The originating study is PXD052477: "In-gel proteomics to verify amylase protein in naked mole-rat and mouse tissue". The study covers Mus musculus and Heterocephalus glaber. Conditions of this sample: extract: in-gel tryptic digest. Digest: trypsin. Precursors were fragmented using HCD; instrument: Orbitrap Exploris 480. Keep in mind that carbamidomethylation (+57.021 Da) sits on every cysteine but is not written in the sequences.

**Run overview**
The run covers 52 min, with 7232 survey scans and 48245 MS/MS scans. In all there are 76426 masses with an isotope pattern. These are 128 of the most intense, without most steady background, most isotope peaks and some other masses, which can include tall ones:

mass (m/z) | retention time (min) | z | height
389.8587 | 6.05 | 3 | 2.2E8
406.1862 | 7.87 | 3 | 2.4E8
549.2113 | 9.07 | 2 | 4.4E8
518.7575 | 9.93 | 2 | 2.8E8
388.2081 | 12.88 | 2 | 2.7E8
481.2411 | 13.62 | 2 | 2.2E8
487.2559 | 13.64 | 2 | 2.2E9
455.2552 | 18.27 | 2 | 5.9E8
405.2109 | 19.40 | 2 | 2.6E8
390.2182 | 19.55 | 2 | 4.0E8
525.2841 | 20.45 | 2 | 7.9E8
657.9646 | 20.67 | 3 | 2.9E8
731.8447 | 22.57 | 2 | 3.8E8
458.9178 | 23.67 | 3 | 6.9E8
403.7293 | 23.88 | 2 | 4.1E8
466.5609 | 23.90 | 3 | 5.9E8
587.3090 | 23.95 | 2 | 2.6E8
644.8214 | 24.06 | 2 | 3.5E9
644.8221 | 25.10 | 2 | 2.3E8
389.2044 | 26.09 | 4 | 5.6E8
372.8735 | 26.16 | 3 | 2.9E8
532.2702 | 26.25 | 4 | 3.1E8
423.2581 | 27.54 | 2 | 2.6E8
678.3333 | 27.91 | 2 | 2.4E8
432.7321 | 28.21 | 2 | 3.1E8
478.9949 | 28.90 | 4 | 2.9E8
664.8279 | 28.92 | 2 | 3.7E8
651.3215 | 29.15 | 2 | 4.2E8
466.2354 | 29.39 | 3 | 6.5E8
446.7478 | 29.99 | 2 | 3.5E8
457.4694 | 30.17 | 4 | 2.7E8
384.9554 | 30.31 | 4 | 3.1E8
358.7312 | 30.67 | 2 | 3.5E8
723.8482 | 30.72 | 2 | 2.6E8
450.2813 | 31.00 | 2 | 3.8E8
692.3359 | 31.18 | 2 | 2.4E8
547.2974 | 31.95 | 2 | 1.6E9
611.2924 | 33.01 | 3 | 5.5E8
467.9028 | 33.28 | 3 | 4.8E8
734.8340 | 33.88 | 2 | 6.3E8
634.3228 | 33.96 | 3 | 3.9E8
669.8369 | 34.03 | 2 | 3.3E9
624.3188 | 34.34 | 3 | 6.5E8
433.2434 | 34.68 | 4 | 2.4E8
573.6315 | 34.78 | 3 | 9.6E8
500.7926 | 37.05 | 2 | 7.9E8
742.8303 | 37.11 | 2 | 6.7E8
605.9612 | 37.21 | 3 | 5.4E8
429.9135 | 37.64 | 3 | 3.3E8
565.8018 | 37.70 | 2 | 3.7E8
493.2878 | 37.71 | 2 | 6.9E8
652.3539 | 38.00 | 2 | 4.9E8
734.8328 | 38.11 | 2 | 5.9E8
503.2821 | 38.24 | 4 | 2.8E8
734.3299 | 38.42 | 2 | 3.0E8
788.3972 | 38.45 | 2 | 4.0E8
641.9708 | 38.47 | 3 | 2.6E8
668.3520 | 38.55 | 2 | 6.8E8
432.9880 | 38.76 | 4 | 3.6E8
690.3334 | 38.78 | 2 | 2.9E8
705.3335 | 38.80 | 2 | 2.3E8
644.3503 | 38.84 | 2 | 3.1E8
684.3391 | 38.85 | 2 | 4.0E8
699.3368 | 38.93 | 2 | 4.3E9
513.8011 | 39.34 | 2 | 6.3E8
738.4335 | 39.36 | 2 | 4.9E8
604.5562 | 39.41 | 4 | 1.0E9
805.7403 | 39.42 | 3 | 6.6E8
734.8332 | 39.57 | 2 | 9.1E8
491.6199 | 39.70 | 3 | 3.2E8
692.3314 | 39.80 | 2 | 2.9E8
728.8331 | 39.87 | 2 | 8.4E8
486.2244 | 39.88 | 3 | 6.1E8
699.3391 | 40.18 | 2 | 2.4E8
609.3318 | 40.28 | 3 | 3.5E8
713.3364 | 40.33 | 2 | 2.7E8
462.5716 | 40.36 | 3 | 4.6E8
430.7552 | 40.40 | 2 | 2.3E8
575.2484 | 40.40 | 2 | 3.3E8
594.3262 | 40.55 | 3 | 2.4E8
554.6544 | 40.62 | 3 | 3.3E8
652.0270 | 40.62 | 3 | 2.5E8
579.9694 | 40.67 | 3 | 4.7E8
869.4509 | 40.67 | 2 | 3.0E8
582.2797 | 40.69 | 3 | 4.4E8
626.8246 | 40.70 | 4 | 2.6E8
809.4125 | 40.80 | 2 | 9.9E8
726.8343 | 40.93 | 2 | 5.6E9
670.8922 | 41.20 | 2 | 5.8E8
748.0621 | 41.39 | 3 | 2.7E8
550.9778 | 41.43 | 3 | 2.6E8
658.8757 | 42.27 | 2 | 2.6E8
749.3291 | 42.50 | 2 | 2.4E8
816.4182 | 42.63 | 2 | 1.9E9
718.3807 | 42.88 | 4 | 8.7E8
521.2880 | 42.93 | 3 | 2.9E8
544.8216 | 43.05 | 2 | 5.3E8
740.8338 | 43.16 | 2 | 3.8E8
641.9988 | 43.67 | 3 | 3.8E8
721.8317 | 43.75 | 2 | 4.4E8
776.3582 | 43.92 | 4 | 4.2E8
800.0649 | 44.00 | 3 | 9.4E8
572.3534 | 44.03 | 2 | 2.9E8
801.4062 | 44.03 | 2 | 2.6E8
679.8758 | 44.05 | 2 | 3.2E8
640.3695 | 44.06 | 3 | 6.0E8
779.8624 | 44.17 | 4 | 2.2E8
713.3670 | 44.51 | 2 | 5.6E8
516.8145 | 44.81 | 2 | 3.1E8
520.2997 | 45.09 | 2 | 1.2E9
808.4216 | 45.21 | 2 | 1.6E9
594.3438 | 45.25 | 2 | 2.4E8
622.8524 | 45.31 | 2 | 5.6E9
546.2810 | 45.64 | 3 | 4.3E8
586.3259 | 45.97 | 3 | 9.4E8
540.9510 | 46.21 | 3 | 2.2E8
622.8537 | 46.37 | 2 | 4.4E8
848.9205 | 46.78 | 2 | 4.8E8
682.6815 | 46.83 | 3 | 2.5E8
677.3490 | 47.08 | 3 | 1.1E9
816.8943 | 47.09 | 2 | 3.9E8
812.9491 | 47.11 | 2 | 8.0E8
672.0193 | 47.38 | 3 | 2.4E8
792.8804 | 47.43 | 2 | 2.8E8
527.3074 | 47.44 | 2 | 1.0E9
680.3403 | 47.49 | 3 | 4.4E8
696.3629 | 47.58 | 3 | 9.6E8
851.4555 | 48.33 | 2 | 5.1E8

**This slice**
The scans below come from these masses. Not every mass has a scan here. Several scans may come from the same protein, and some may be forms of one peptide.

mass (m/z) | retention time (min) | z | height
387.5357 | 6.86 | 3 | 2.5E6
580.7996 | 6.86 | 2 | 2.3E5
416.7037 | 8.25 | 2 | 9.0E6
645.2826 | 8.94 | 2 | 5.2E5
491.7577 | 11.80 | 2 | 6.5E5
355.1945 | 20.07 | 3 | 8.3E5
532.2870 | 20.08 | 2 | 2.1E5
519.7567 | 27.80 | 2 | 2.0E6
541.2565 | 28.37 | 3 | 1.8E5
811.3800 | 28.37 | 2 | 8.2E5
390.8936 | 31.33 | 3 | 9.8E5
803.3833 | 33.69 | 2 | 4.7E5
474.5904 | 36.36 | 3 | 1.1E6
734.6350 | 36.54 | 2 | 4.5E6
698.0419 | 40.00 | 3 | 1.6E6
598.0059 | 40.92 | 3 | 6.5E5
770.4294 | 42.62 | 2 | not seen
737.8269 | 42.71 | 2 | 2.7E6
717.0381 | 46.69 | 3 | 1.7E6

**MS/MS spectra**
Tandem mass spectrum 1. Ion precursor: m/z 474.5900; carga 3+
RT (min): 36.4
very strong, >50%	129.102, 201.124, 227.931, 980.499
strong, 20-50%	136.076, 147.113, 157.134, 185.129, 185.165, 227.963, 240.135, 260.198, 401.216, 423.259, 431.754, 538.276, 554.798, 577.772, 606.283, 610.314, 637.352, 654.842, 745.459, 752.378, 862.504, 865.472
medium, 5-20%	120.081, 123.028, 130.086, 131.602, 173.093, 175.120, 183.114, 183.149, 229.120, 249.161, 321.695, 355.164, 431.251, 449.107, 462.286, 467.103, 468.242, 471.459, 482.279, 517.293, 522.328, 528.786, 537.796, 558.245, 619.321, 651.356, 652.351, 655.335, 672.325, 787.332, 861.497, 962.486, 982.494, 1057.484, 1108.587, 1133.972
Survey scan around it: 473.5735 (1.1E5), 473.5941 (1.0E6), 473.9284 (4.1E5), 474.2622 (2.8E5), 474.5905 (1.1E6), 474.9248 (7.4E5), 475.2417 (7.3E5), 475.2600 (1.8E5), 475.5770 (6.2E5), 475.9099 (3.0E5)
Suggested sequence: LAEKDLDDVYLK (0.99)
Protein: Protein shisa-7 isoform X1 (Shisa7, A0AAX6Q4U3, Heterocephalus glaber)
Fragment annotation:
129.102 y1-H2O
130.086 y1-NH3
136.076 imm Y
147.113 y1
157.134 a2
185.129 b2
260.198 y2
423.259 y3
522.328 y4
554.798 y9++
610.314 y10-H2O++
619.321 y10++
637.352 y5
654.842 y11++
752.378 y6
865.472 y7
962.486 y8-H2O
980.499 y8
1108.587 y9
Likely also present: EVVETPLLHPER (3+), giving y1 175.120, b2 229.120, y3 401.216, y4 538.276, y5 651.356, b6 655.335, y7 861.497

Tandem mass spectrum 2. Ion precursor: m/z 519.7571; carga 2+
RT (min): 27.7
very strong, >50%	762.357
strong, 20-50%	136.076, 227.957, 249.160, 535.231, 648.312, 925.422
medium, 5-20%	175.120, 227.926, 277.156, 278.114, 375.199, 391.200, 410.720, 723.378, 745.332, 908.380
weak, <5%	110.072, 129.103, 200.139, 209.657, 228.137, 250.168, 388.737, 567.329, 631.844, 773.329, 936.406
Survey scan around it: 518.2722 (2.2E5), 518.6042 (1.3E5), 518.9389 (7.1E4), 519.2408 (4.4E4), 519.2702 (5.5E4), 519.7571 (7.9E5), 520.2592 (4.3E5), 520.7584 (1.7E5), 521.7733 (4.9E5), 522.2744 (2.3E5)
Suggested sequence: IYNLCAER (0.99)
Protein: Phosphatidylinositol 3,4,5-trisphosphate 3-phosphatase and dual-specificity protein phosphatase PTEN (Pten, O08586, Mus musculus)
Fragment annotation:
136.076 imm Y
175.120 y1
200.139 internal-NL-CO
228.137 internal-NL
249.160 a2
277.156 b2
278.114 internal-YN
375.199 y3
391.200 b3
535.231 y4
648.312 y5
745.332 y6-NH3
762.357 y6
925.422 y7

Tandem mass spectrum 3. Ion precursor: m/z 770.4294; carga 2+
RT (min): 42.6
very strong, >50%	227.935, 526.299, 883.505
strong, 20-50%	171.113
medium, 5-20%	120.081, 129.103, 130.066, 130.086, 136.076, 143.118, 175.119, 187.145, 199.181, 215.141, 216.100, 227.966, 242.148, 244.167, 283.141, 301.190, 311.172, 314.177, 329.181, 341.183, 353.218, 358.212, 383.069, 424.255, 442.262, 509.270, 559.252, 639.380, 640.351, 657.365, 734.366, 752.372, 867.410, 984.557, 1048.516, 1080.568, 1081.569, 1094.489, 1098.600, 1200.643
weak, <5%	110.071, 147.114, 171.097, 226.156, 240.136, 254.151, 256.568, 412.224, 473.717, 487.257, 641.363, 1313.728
Suggested sequence: AVASLNTPFIPANPK (0.99)
Protein: Bifunctional epoxide hydrolase 2 (EPHX2, A0A0P6JG44, Heterocephalus glaber)
Fragment annotation:
120.081 imm F
129.103 y1-H2O
130.086 y1-NH3
143.118 a2
147.114 y1
171.113 b2
216.100 internal-NT
226.156 y2-H2O
242.148 b3
244.167 y2
283.141 internal-PAN
301.190 a4
311.172 b4-H2O
329.181 b4
341.183 y3-NH3
358.212 y3
412.224 y4-NH3
424.255 b5-H2O
442.262 b5
509.270 y5-NH3
526.299 y5
639.380 y6
657.365 b7
883.505 y8
984.557 y9
1080.568 y10-H2O
1081.569 y10-NH3
1098.600 y10

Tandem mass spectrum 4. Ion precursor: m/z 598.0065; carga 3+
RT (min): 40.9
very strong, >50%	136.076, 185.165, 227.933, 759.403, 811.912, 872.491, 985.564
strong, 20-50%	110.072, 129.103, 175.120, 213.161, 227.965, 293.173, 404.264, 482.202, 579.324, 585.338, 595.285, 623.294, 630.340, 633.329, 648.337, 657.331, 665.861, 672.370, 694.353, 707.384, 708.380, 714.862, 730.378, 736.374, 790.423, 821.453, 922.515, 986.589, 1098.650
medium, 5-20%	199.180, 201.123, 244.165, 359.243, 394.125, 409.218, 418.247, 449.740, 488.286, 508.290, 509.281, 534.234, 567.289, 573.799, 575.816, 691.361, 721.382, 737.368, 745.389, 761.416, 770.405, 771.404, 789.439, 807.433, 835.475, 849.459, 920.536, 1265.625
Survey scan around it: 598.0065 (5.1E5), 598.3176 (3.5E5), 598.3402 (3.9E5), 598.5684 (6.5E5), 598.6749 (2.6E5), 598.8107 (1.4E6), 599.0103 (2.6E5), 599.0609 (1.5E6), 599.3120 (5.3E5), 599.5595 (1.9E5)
Suggested sequence: LVSQEHLLLSSPEALR (0.99)
Protein: Protein shisa-7 isoform X1 (Shisa7, A0AAX6Q4U3, Heterocephalus glaber)
Fragment annotation:
110.072 imm H
175.120 y1
185.165 a2
213.161 b2
293.173 y5++
359.243 y3
482.202 internal-SQEH
488.286 y4
585.338 y5
672.370 y6
694.353 b6
708.380 b13-H2O++
759.403 y7
789.439 b7-H2O
790.423 y14++
807.433 b7
872.491 y8
920.536 b8
985.564 y9
1098.650 y10
Likely also present: DNGKHALIIYDDLSKQAVAYR (4+), giving y3 409.218, y4 508.290, y5 579.324, b6 623.294, y6 707.384, b7 736.374, b8 849.459, y8 922.515

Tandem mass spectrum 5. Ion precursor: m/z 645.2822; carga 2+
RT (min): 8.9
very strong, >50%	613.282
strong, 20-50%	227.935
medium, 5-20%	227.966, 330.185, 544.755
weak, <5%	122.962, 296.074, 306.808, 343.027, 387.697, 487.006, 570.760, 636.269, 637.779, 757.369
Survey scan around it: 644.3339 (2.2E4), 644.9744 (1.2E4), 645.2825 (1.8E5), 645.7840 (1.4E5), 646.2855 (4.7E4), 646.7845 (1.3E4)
Suggested sequence: DDFAVESYESK (0.60)
Protein: Niban 1/2/3 domain-containing protein (Niban1, Q3TDH5, Mus musculus), if the peptide is right
Fragment annotation:
613.282 y5
636.269 prec-H2O++

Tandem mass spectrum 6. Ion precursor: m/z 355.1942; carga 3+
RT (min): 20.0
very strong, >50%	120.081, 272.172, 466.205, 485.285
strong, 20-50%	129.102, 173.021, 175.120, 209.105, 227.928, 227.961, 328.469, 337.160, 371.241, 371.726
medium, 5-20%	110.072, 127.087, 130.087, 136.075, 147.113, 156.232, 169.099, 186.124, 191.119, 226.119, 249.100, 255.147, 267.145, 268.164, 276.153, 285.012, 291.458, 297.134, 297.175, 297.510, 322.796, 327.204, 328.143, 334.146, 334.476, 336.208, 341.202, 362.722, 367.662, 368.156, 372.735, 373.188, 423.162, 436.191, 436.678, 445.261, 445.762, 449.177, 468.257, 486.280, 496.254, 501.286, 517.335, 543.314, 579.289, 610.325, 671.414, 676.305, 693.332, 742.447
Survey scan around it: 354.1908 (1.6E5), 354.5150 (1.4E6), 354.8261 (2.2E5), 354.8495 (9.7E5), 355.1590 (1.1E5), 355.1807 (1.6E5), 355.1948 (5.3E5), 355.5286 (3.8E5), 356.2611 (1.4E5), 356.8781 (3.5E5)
Suggested sequence: AHQEINVPR (0.99)
Protein: Protein shisa-7 isoform X1 (Shisa7, A0AAX6Q4U3, Heterocephalus glaber)
Fragment annotation:
110.072 imm H
175.120 y1
186.124 y3++
209.105 b2
255.147 y2-NH3
272.172 y2
327.204 internal-INV
337.160 b3
371.241 y3
449.177 b4-NH3
466.205 b4
468.257 y4-NH3
485.285 y4
579.289 b5
676.305 b6-NH3
693.332 b6

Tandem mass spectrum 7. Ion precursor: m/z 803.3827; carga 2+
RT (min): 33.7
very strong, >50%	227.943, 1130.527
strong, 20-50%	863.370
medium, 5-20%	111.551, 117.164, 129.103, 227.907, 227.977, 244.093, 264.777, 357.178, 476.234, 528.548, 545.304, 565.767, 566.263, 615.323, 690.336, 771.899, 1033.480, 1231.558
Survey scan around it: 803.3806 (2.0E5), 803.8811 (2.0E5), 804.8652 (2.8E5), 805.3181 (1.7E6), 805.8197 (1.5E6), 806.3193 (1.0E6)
Suggested sequence: SSSLTPGIGGSDSMGPR (0.90)
Protein: Protein shisa-7 isoform X1 (Shisa7, A0AAX6Q4U3, Heterocephalus glaber)
Fragment annotation:
244.093 b3-H2O
357.178 b4-H2O
476.234 b5
565.767 y12++
863.370 y9
1033.480 y11
1130.527 y12

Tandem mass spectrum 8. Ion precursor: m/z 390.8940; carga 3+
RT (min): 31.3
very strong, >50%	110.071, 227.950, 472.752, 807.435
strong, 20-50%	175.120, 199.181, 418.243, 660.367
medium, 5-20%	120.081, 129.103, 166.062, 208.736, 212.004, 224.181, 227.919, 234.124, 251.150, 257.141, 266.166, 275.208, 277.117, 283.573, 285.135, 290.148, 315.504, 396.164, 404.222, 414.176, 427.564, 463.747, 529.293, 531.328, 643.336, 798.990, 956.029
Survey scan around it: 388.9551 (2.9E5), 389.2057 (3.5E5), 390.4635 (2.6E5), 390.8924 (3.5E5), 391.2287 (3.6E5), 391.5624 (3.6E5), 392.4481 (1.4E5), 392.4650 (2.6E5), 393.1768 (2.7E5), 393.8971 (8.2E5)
Suggested sequence: IIHFEIKDR (0.99)
Protein: Netrin-G1 (Ntng1, Q8R4G0, Mus musculus)
Fragment annotation:
110.071 imm H
120.081 imm F
175.120 y1
199.181 a2
251.150 internal-IH
257.141 internal-HF-CO
266.166 y4++
277.117 internal-FE
285.135 internal-HF
290.148 y2
315.504 y7+++
396.164 internal-HFE-H2O
404.222 y6++
414.176 internal-HFE
418.243 y3
463.747 y7-H2O++
472.752 y7++
529.293 y8++
531.328 y4
643.336 y5-NH3
660.367 y5
807.435 y6

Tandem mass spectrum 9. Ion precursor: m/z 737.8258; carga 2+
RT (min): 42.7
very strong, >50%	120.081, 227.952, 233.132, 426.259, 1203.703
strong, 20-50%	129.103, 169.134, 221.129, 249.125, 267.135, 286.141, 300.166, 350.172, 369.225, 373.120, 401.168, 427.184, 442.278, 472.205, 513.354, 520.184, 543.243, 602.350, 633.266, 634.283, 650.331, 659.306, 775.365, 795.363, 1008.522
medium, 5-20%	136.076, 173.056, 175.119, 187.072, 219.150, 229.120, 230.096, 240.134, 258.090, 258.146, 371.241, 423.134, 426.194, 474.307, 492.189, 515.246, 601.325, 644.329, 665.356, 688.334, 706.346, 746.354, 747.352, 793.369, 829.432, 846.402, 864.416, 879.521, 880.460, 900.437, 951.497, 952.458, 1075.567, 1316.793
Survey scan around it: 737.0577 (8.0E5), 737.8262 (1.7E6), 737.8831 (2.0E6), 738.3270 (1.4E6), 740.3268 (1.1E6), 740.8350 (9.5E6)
Suggested sequence: no reliable match

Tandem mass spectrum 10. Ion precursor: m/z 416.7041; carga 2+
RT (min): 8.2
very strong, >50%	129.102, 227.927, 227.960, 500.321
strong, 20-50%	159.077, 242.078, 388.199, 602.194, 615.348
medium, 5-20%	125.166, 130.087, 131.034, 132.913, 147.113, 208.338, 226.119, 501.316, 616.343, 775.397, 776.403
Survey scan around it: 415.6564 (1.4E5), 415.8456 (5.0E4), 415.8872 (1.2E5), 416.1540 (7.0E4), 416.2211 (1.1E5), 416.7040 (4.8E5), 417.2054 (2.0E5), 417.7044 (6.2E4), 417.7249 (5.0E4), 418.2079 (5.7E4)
Suggested sequence: unassigned

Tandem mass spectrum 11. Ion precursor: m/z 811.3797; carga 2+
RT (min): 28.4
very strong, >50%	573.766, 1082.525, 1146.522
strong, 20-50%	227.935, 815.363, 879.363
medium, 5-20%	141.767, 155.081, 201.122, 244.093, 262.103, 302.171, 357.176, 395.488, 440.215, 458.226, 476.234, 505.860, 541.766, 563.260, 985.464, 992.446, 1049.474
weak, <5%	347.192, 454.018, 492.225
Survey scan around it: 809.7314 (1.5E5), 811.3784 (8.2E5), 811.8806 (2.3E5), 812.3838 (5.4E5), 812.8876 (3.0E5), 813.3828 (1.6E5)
Relative to scan 7, this peptide measures about 15.99 Da heavier. Shared peaks include scan 7's b5. Moved by the same mass, divided by the ion's charge: that scan's y9 to 879.363, y11 to 1049.474, y12++ to 573.766.
Suggested sequence: SSSLTPGIGGSDSM[Oxidation]GPR (0.90)
Protein: Protein shisa-7 isoform X1 (Shisa7, A0AAX6Q4U3, Heterocephalus glaber)
Fragment annotation:
155.081 internal-PG
201.122 internal-SL
244.093 b3-H2O
262.103 b3
302.171 internal-SLT
357.176 b4-H2O
458.226 b5-H2O
476.234 b5
541.766 y12-CH4SO++
563.260 y5
573.766 y12++
815.363 y9-CH4SO
879.363 y9
985.464 y11-CH4SO
992.446 y10
1049.474 y11
1082.525 y12-CH4SO
1146.522 b13

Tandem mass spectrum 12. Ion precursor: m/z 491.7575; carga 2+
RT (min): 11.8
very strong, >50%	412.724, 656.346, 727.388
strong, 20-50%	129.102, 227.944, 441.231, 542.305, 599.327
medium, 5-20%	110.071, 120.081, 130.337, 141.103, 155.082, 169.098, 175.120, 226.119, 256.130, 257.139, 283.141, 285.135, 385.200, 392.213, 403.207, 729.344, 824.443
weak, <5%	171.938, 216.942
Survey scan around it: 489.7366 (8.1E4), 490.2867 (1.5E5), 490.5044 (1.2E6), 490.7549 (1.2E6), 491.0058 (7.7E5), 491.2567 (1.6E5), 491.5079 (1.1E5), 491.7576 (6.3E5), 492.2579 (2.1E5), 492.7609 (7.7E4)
Suggested sequence: TGPAGGPGAAAR (0.99)
Protein: Protein shisa-7 isoform X1 (Shisa7, A0AAX6Q4U3, Heterocephalus glaber)
Fragment annotation:
141.103 internal-PA-CO
155.082 internal-GP
169.098 internal-PA
175.120 y1
226.119 internal-GPA
256.130 b3
283.141 internal-GPAG
412.724 y10++
441.231 y11++
542.305 y6
599.327 y7
656.346 y8
727.388 y9
824.443 y10

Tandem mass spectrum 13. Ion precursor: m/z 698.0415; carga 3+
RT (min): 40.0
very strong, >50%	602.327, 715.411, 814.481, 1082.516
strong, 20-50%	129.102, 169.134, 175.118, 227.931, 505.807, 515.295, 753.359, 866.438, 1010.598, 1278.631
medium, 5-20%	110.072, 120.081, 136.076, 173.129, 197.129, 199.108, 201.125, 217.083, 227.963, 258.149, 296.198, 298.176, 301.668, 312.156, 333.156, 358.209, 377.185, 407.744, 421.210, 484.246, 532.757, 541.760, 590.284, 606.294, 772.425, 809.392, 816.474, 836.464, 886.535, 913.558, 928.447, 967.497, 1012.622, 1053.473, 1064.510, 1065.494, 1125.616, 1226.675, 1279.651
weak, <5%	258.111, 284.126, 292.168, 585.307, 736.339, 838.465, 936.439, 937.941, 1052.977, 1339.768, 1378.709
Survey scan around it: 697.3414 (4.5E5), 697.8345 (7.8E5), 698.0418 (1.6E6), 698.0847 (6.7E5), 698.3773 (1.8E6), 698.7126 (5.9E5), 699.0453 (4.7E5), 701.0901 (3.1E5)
Suggested sequence: KYEQGFITDPVVLSPKDR (0.99)
Protein: Inosine-5'-monophosphate dehydrogenase 2 (Impdh2, P24547, Mus musculus)
Fragment annotation:
120.081 imm F
136.076 imm Y
169.134 internal-PV-CO
173.129 internal-LS-CO
175.118 y1
197.129 internal-PV
201.125 internal-LS
217.083 internal-TD
258.111 internal-EQ
258.149 y4++
292.168 b2
296.198 internal-PVV
298.176 internal-LSP
301.668 y5++
312.156 internal-DPV
333.156 internal-QGF
358.209 y6++
377.185 b6++
407.744 y7++
421.210 b3
484.246 b8++
505.807 y9++
515.295 y4
532.757 b9-H2O++
541.760 b9++
585.307 y5-NH3
590.284 b10++
602.327 y5
606.294 b5
715.411 y6
736.339 b6-NH3
753.359 b6
772.425 y14++
814.481 y7
836.464 y15++
866.438 b7
913.558 y8
967.497 b8
1010.598 y9
1064.510 b9-H2O
1065.494 b9-NH3
1082.516 b9
1125.616 y10
1226.675 y11
1278.631 b11
1339.768 y12

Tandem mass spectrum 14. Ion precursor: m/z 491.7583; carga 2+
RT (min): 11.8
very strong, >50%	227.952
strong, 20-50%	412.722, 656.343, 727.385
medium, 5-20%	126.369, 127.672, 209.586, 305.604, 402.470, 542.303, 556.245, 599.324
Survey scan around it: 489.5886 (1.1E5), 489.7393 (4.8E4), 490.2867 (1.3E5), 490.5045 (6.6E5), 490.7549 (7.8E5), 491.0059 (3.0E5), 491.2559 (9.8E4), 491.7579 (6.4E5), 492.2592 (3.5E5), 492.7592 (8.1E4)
Same precursor as scan 12 and at about the same time. Shared peaks include scan 12's y6, y7, y8, y9 and y10++.
Suggested sequence: TGPAGGPGAAAR (0.90)
Protein: Protein shisa-7 isoform X1 (Shisa7, A0AAX6Q4U3, Heterocephalus glaber)
Fragment annotation:
412.722 y10++
542.303 y6
599.324 y7
656.343 y8
727.385 y9

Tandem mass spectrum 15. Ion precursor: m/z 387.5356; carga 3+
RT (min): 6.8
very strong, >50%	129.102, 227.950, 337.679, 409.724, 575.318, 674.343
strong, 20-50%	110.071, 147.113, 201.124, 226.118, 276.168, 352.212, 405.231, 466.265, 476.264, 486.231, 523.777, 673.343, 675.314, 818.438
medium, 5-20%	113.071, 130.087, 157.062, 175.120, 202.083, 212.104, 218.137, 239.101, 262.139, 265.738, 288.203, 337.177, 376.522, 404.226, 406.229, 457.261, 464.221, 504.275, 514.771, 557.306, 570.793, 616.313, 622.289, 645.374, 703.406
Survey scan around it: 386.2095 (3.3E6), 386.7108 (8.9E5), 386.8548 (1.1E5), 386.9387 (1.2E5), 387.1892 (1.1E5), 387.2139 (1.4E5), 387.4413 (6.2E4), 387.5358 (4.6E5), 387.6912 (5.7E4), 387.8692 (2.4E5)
Suggested sequence: NDLDKANKDK (0.99)
Protein: Phosphatidylinositol 3,4,5-trisphosphate 3-phosphatase and dual-specificity protein phosphatase PTEN (Pten, O08586, Mus musculus)
Fragment annotation:
129.102 y1-H2O
130.087 y1-NH3
147.113 y1
202.083 a2
262.139 y2
352.212 y6++
409.724 y7++
457.261 y8-H2O++
466.265 y8++
504.275 y4
514.771 y9-H2O++
523.777 y9++
557.306 y5-H2O
575.318 y5
703.406 y6
818.438 y7

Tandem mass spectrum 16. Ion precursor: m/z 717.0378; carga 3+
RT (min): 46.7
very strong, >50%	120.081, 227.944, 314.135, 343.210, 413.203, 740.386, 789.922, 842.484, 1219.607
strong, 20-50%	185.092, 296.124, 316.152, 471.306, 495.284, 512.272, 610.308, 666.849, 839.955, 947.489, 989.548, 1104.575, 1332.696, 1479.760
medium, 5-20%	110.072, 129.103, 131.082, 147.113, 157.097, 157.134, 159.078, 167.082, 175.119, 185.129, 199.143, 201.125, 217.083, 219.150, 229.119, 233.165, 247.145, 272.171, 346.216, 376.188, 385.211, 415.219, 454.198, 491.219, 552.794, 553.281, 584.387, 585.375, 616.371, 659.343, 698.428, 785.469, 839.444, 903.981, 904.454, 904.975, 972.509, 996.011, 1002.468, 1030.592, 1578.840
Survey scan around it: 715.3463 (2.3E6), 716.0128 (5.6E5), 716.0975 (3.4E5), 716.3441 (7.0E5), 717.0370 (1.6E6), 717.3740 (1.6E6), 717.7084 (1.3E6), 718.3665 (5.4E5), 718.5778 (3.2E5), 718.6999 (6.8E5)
Suggested sequence: ASPSEVVFLDDFGSNLKPAR (0.99)
Protein: Bifunctional epoxide hydrolase 2 (EPHX2, A0A0P6JG44, Heterocephalus glaber)
Fragment annotation:
120.081 imm F
131.082 a2
157.097 internal-SP-CO
159.078 b2
167.082 internal-SP-H2O
175.119 y1
185.092 internal-SP
199.143 internal-VV
201.125 internal-EV-CO
217.083 internal-SE
219.150 internal-VF-CO
229.119 internal-EV
247.145 internal-VF
296.124 internal-PSE-H2O
314.135 internal-PSE
316.152 internal-SEV
343.210 y3
346.216 internal-VVF
376.188 internal-FLD
413.203 internal-PSEV
415.219 internal-SEVV
454.198 b5-H2O
471.306 y4
495.284 y9++
512.272 internal-PSEVV
552.794 y10++
584.387 y5
610.308 y11++
659.343 internal-PSEVVF
666.849 y12++
698.428 y6
740.386 y13++
785.469 y7
789.922 y14++
839.444 y15++
842.484 y8
903.981 y16++
947.489 y17++
972.509 y9-NH3
989.548 y9
996.011 y18++
1104.575 y10
1219.607 y11
1332.696 y12
1479.760 y13
1578.840 y14

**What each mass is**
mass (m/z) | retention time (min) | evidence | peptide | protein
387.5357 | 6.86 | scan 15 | NDLDKANKDK | Pten
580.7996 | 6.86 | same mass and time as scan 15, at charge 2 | NDLDKANKDK | Pten
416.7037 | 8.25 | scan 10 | not assigned | -
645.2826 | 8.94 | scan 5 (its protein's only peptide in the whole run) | DDFAVESYESK (uncertain) | Niban1, if the peptide is right (rests on one peptide)
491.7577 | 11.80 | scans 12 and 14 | TGPAGGPGAAAR | Shisa7
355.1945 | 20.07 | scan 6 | AHQEINVPR | Shisa7
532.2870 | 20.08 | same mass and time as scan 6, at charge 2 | AHQEINVPR | Shisa7
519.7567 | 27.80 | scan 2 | IYNLCAER | Pten
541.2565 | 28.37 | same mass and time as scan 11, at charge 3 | SSSLTPGIGGSDSM[Oxidation]GPR | Shisa7
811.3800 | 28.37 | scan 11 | SSSLTPGIGGSDSM[Oxidation]GPR | Shisa7
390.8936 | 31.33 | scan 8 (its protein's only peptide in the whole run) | IIHFEIKDR | Ntng1 (rests on one peptide)
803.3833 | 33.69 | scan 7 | SSSLTPGIGGSDSMGPR | Shisa7
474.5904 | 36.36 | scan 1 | LAEKDLDDVYLK | Shisa7
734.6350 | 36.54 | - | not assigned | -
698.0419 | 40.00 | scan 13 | KYEQGFITDPVVLSPKDR | Impdh2
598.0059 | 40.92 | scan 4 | LVSQEHLLLSSPEALR | Shisa7
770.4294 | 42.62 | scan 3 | AVASLNTPFIPANPK | EPHX2
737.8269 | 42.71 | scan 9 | not assigned | -
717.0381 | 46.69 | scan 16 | ASPSEVVFLDDFGSNLKPAR | EPHX2

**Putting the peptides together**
- Scans 1, 4, 6, 7, 11, 12 and 14: 5 peptides of Protein shisa-7 isoform X1 (Shisa7, A0AAX6Q4U3, Heterocephalus glaber). These scans cover residues 67-78, 220-228, 249-265, 351-362 and 434-449 of its 559 residues.
- Scans 2 and 15: 2 peptides of Phosphatidylinositol 3,4,5-trisphosphate 3-phosphatase and dual-specificity protein phosphatase PTEN (Pten, O08586, Mus musculus). These scans cover residues 67-74 and 323-332 of its 403 residues.
- Scans 3 and 16: 2 peptides of Bifunctional epoxide hydrolase 2 (EPHX2, A0A0P6JG44, Heterocephalus glaber). These scans cover residues 175-194 and 354-368 of its 555 residues.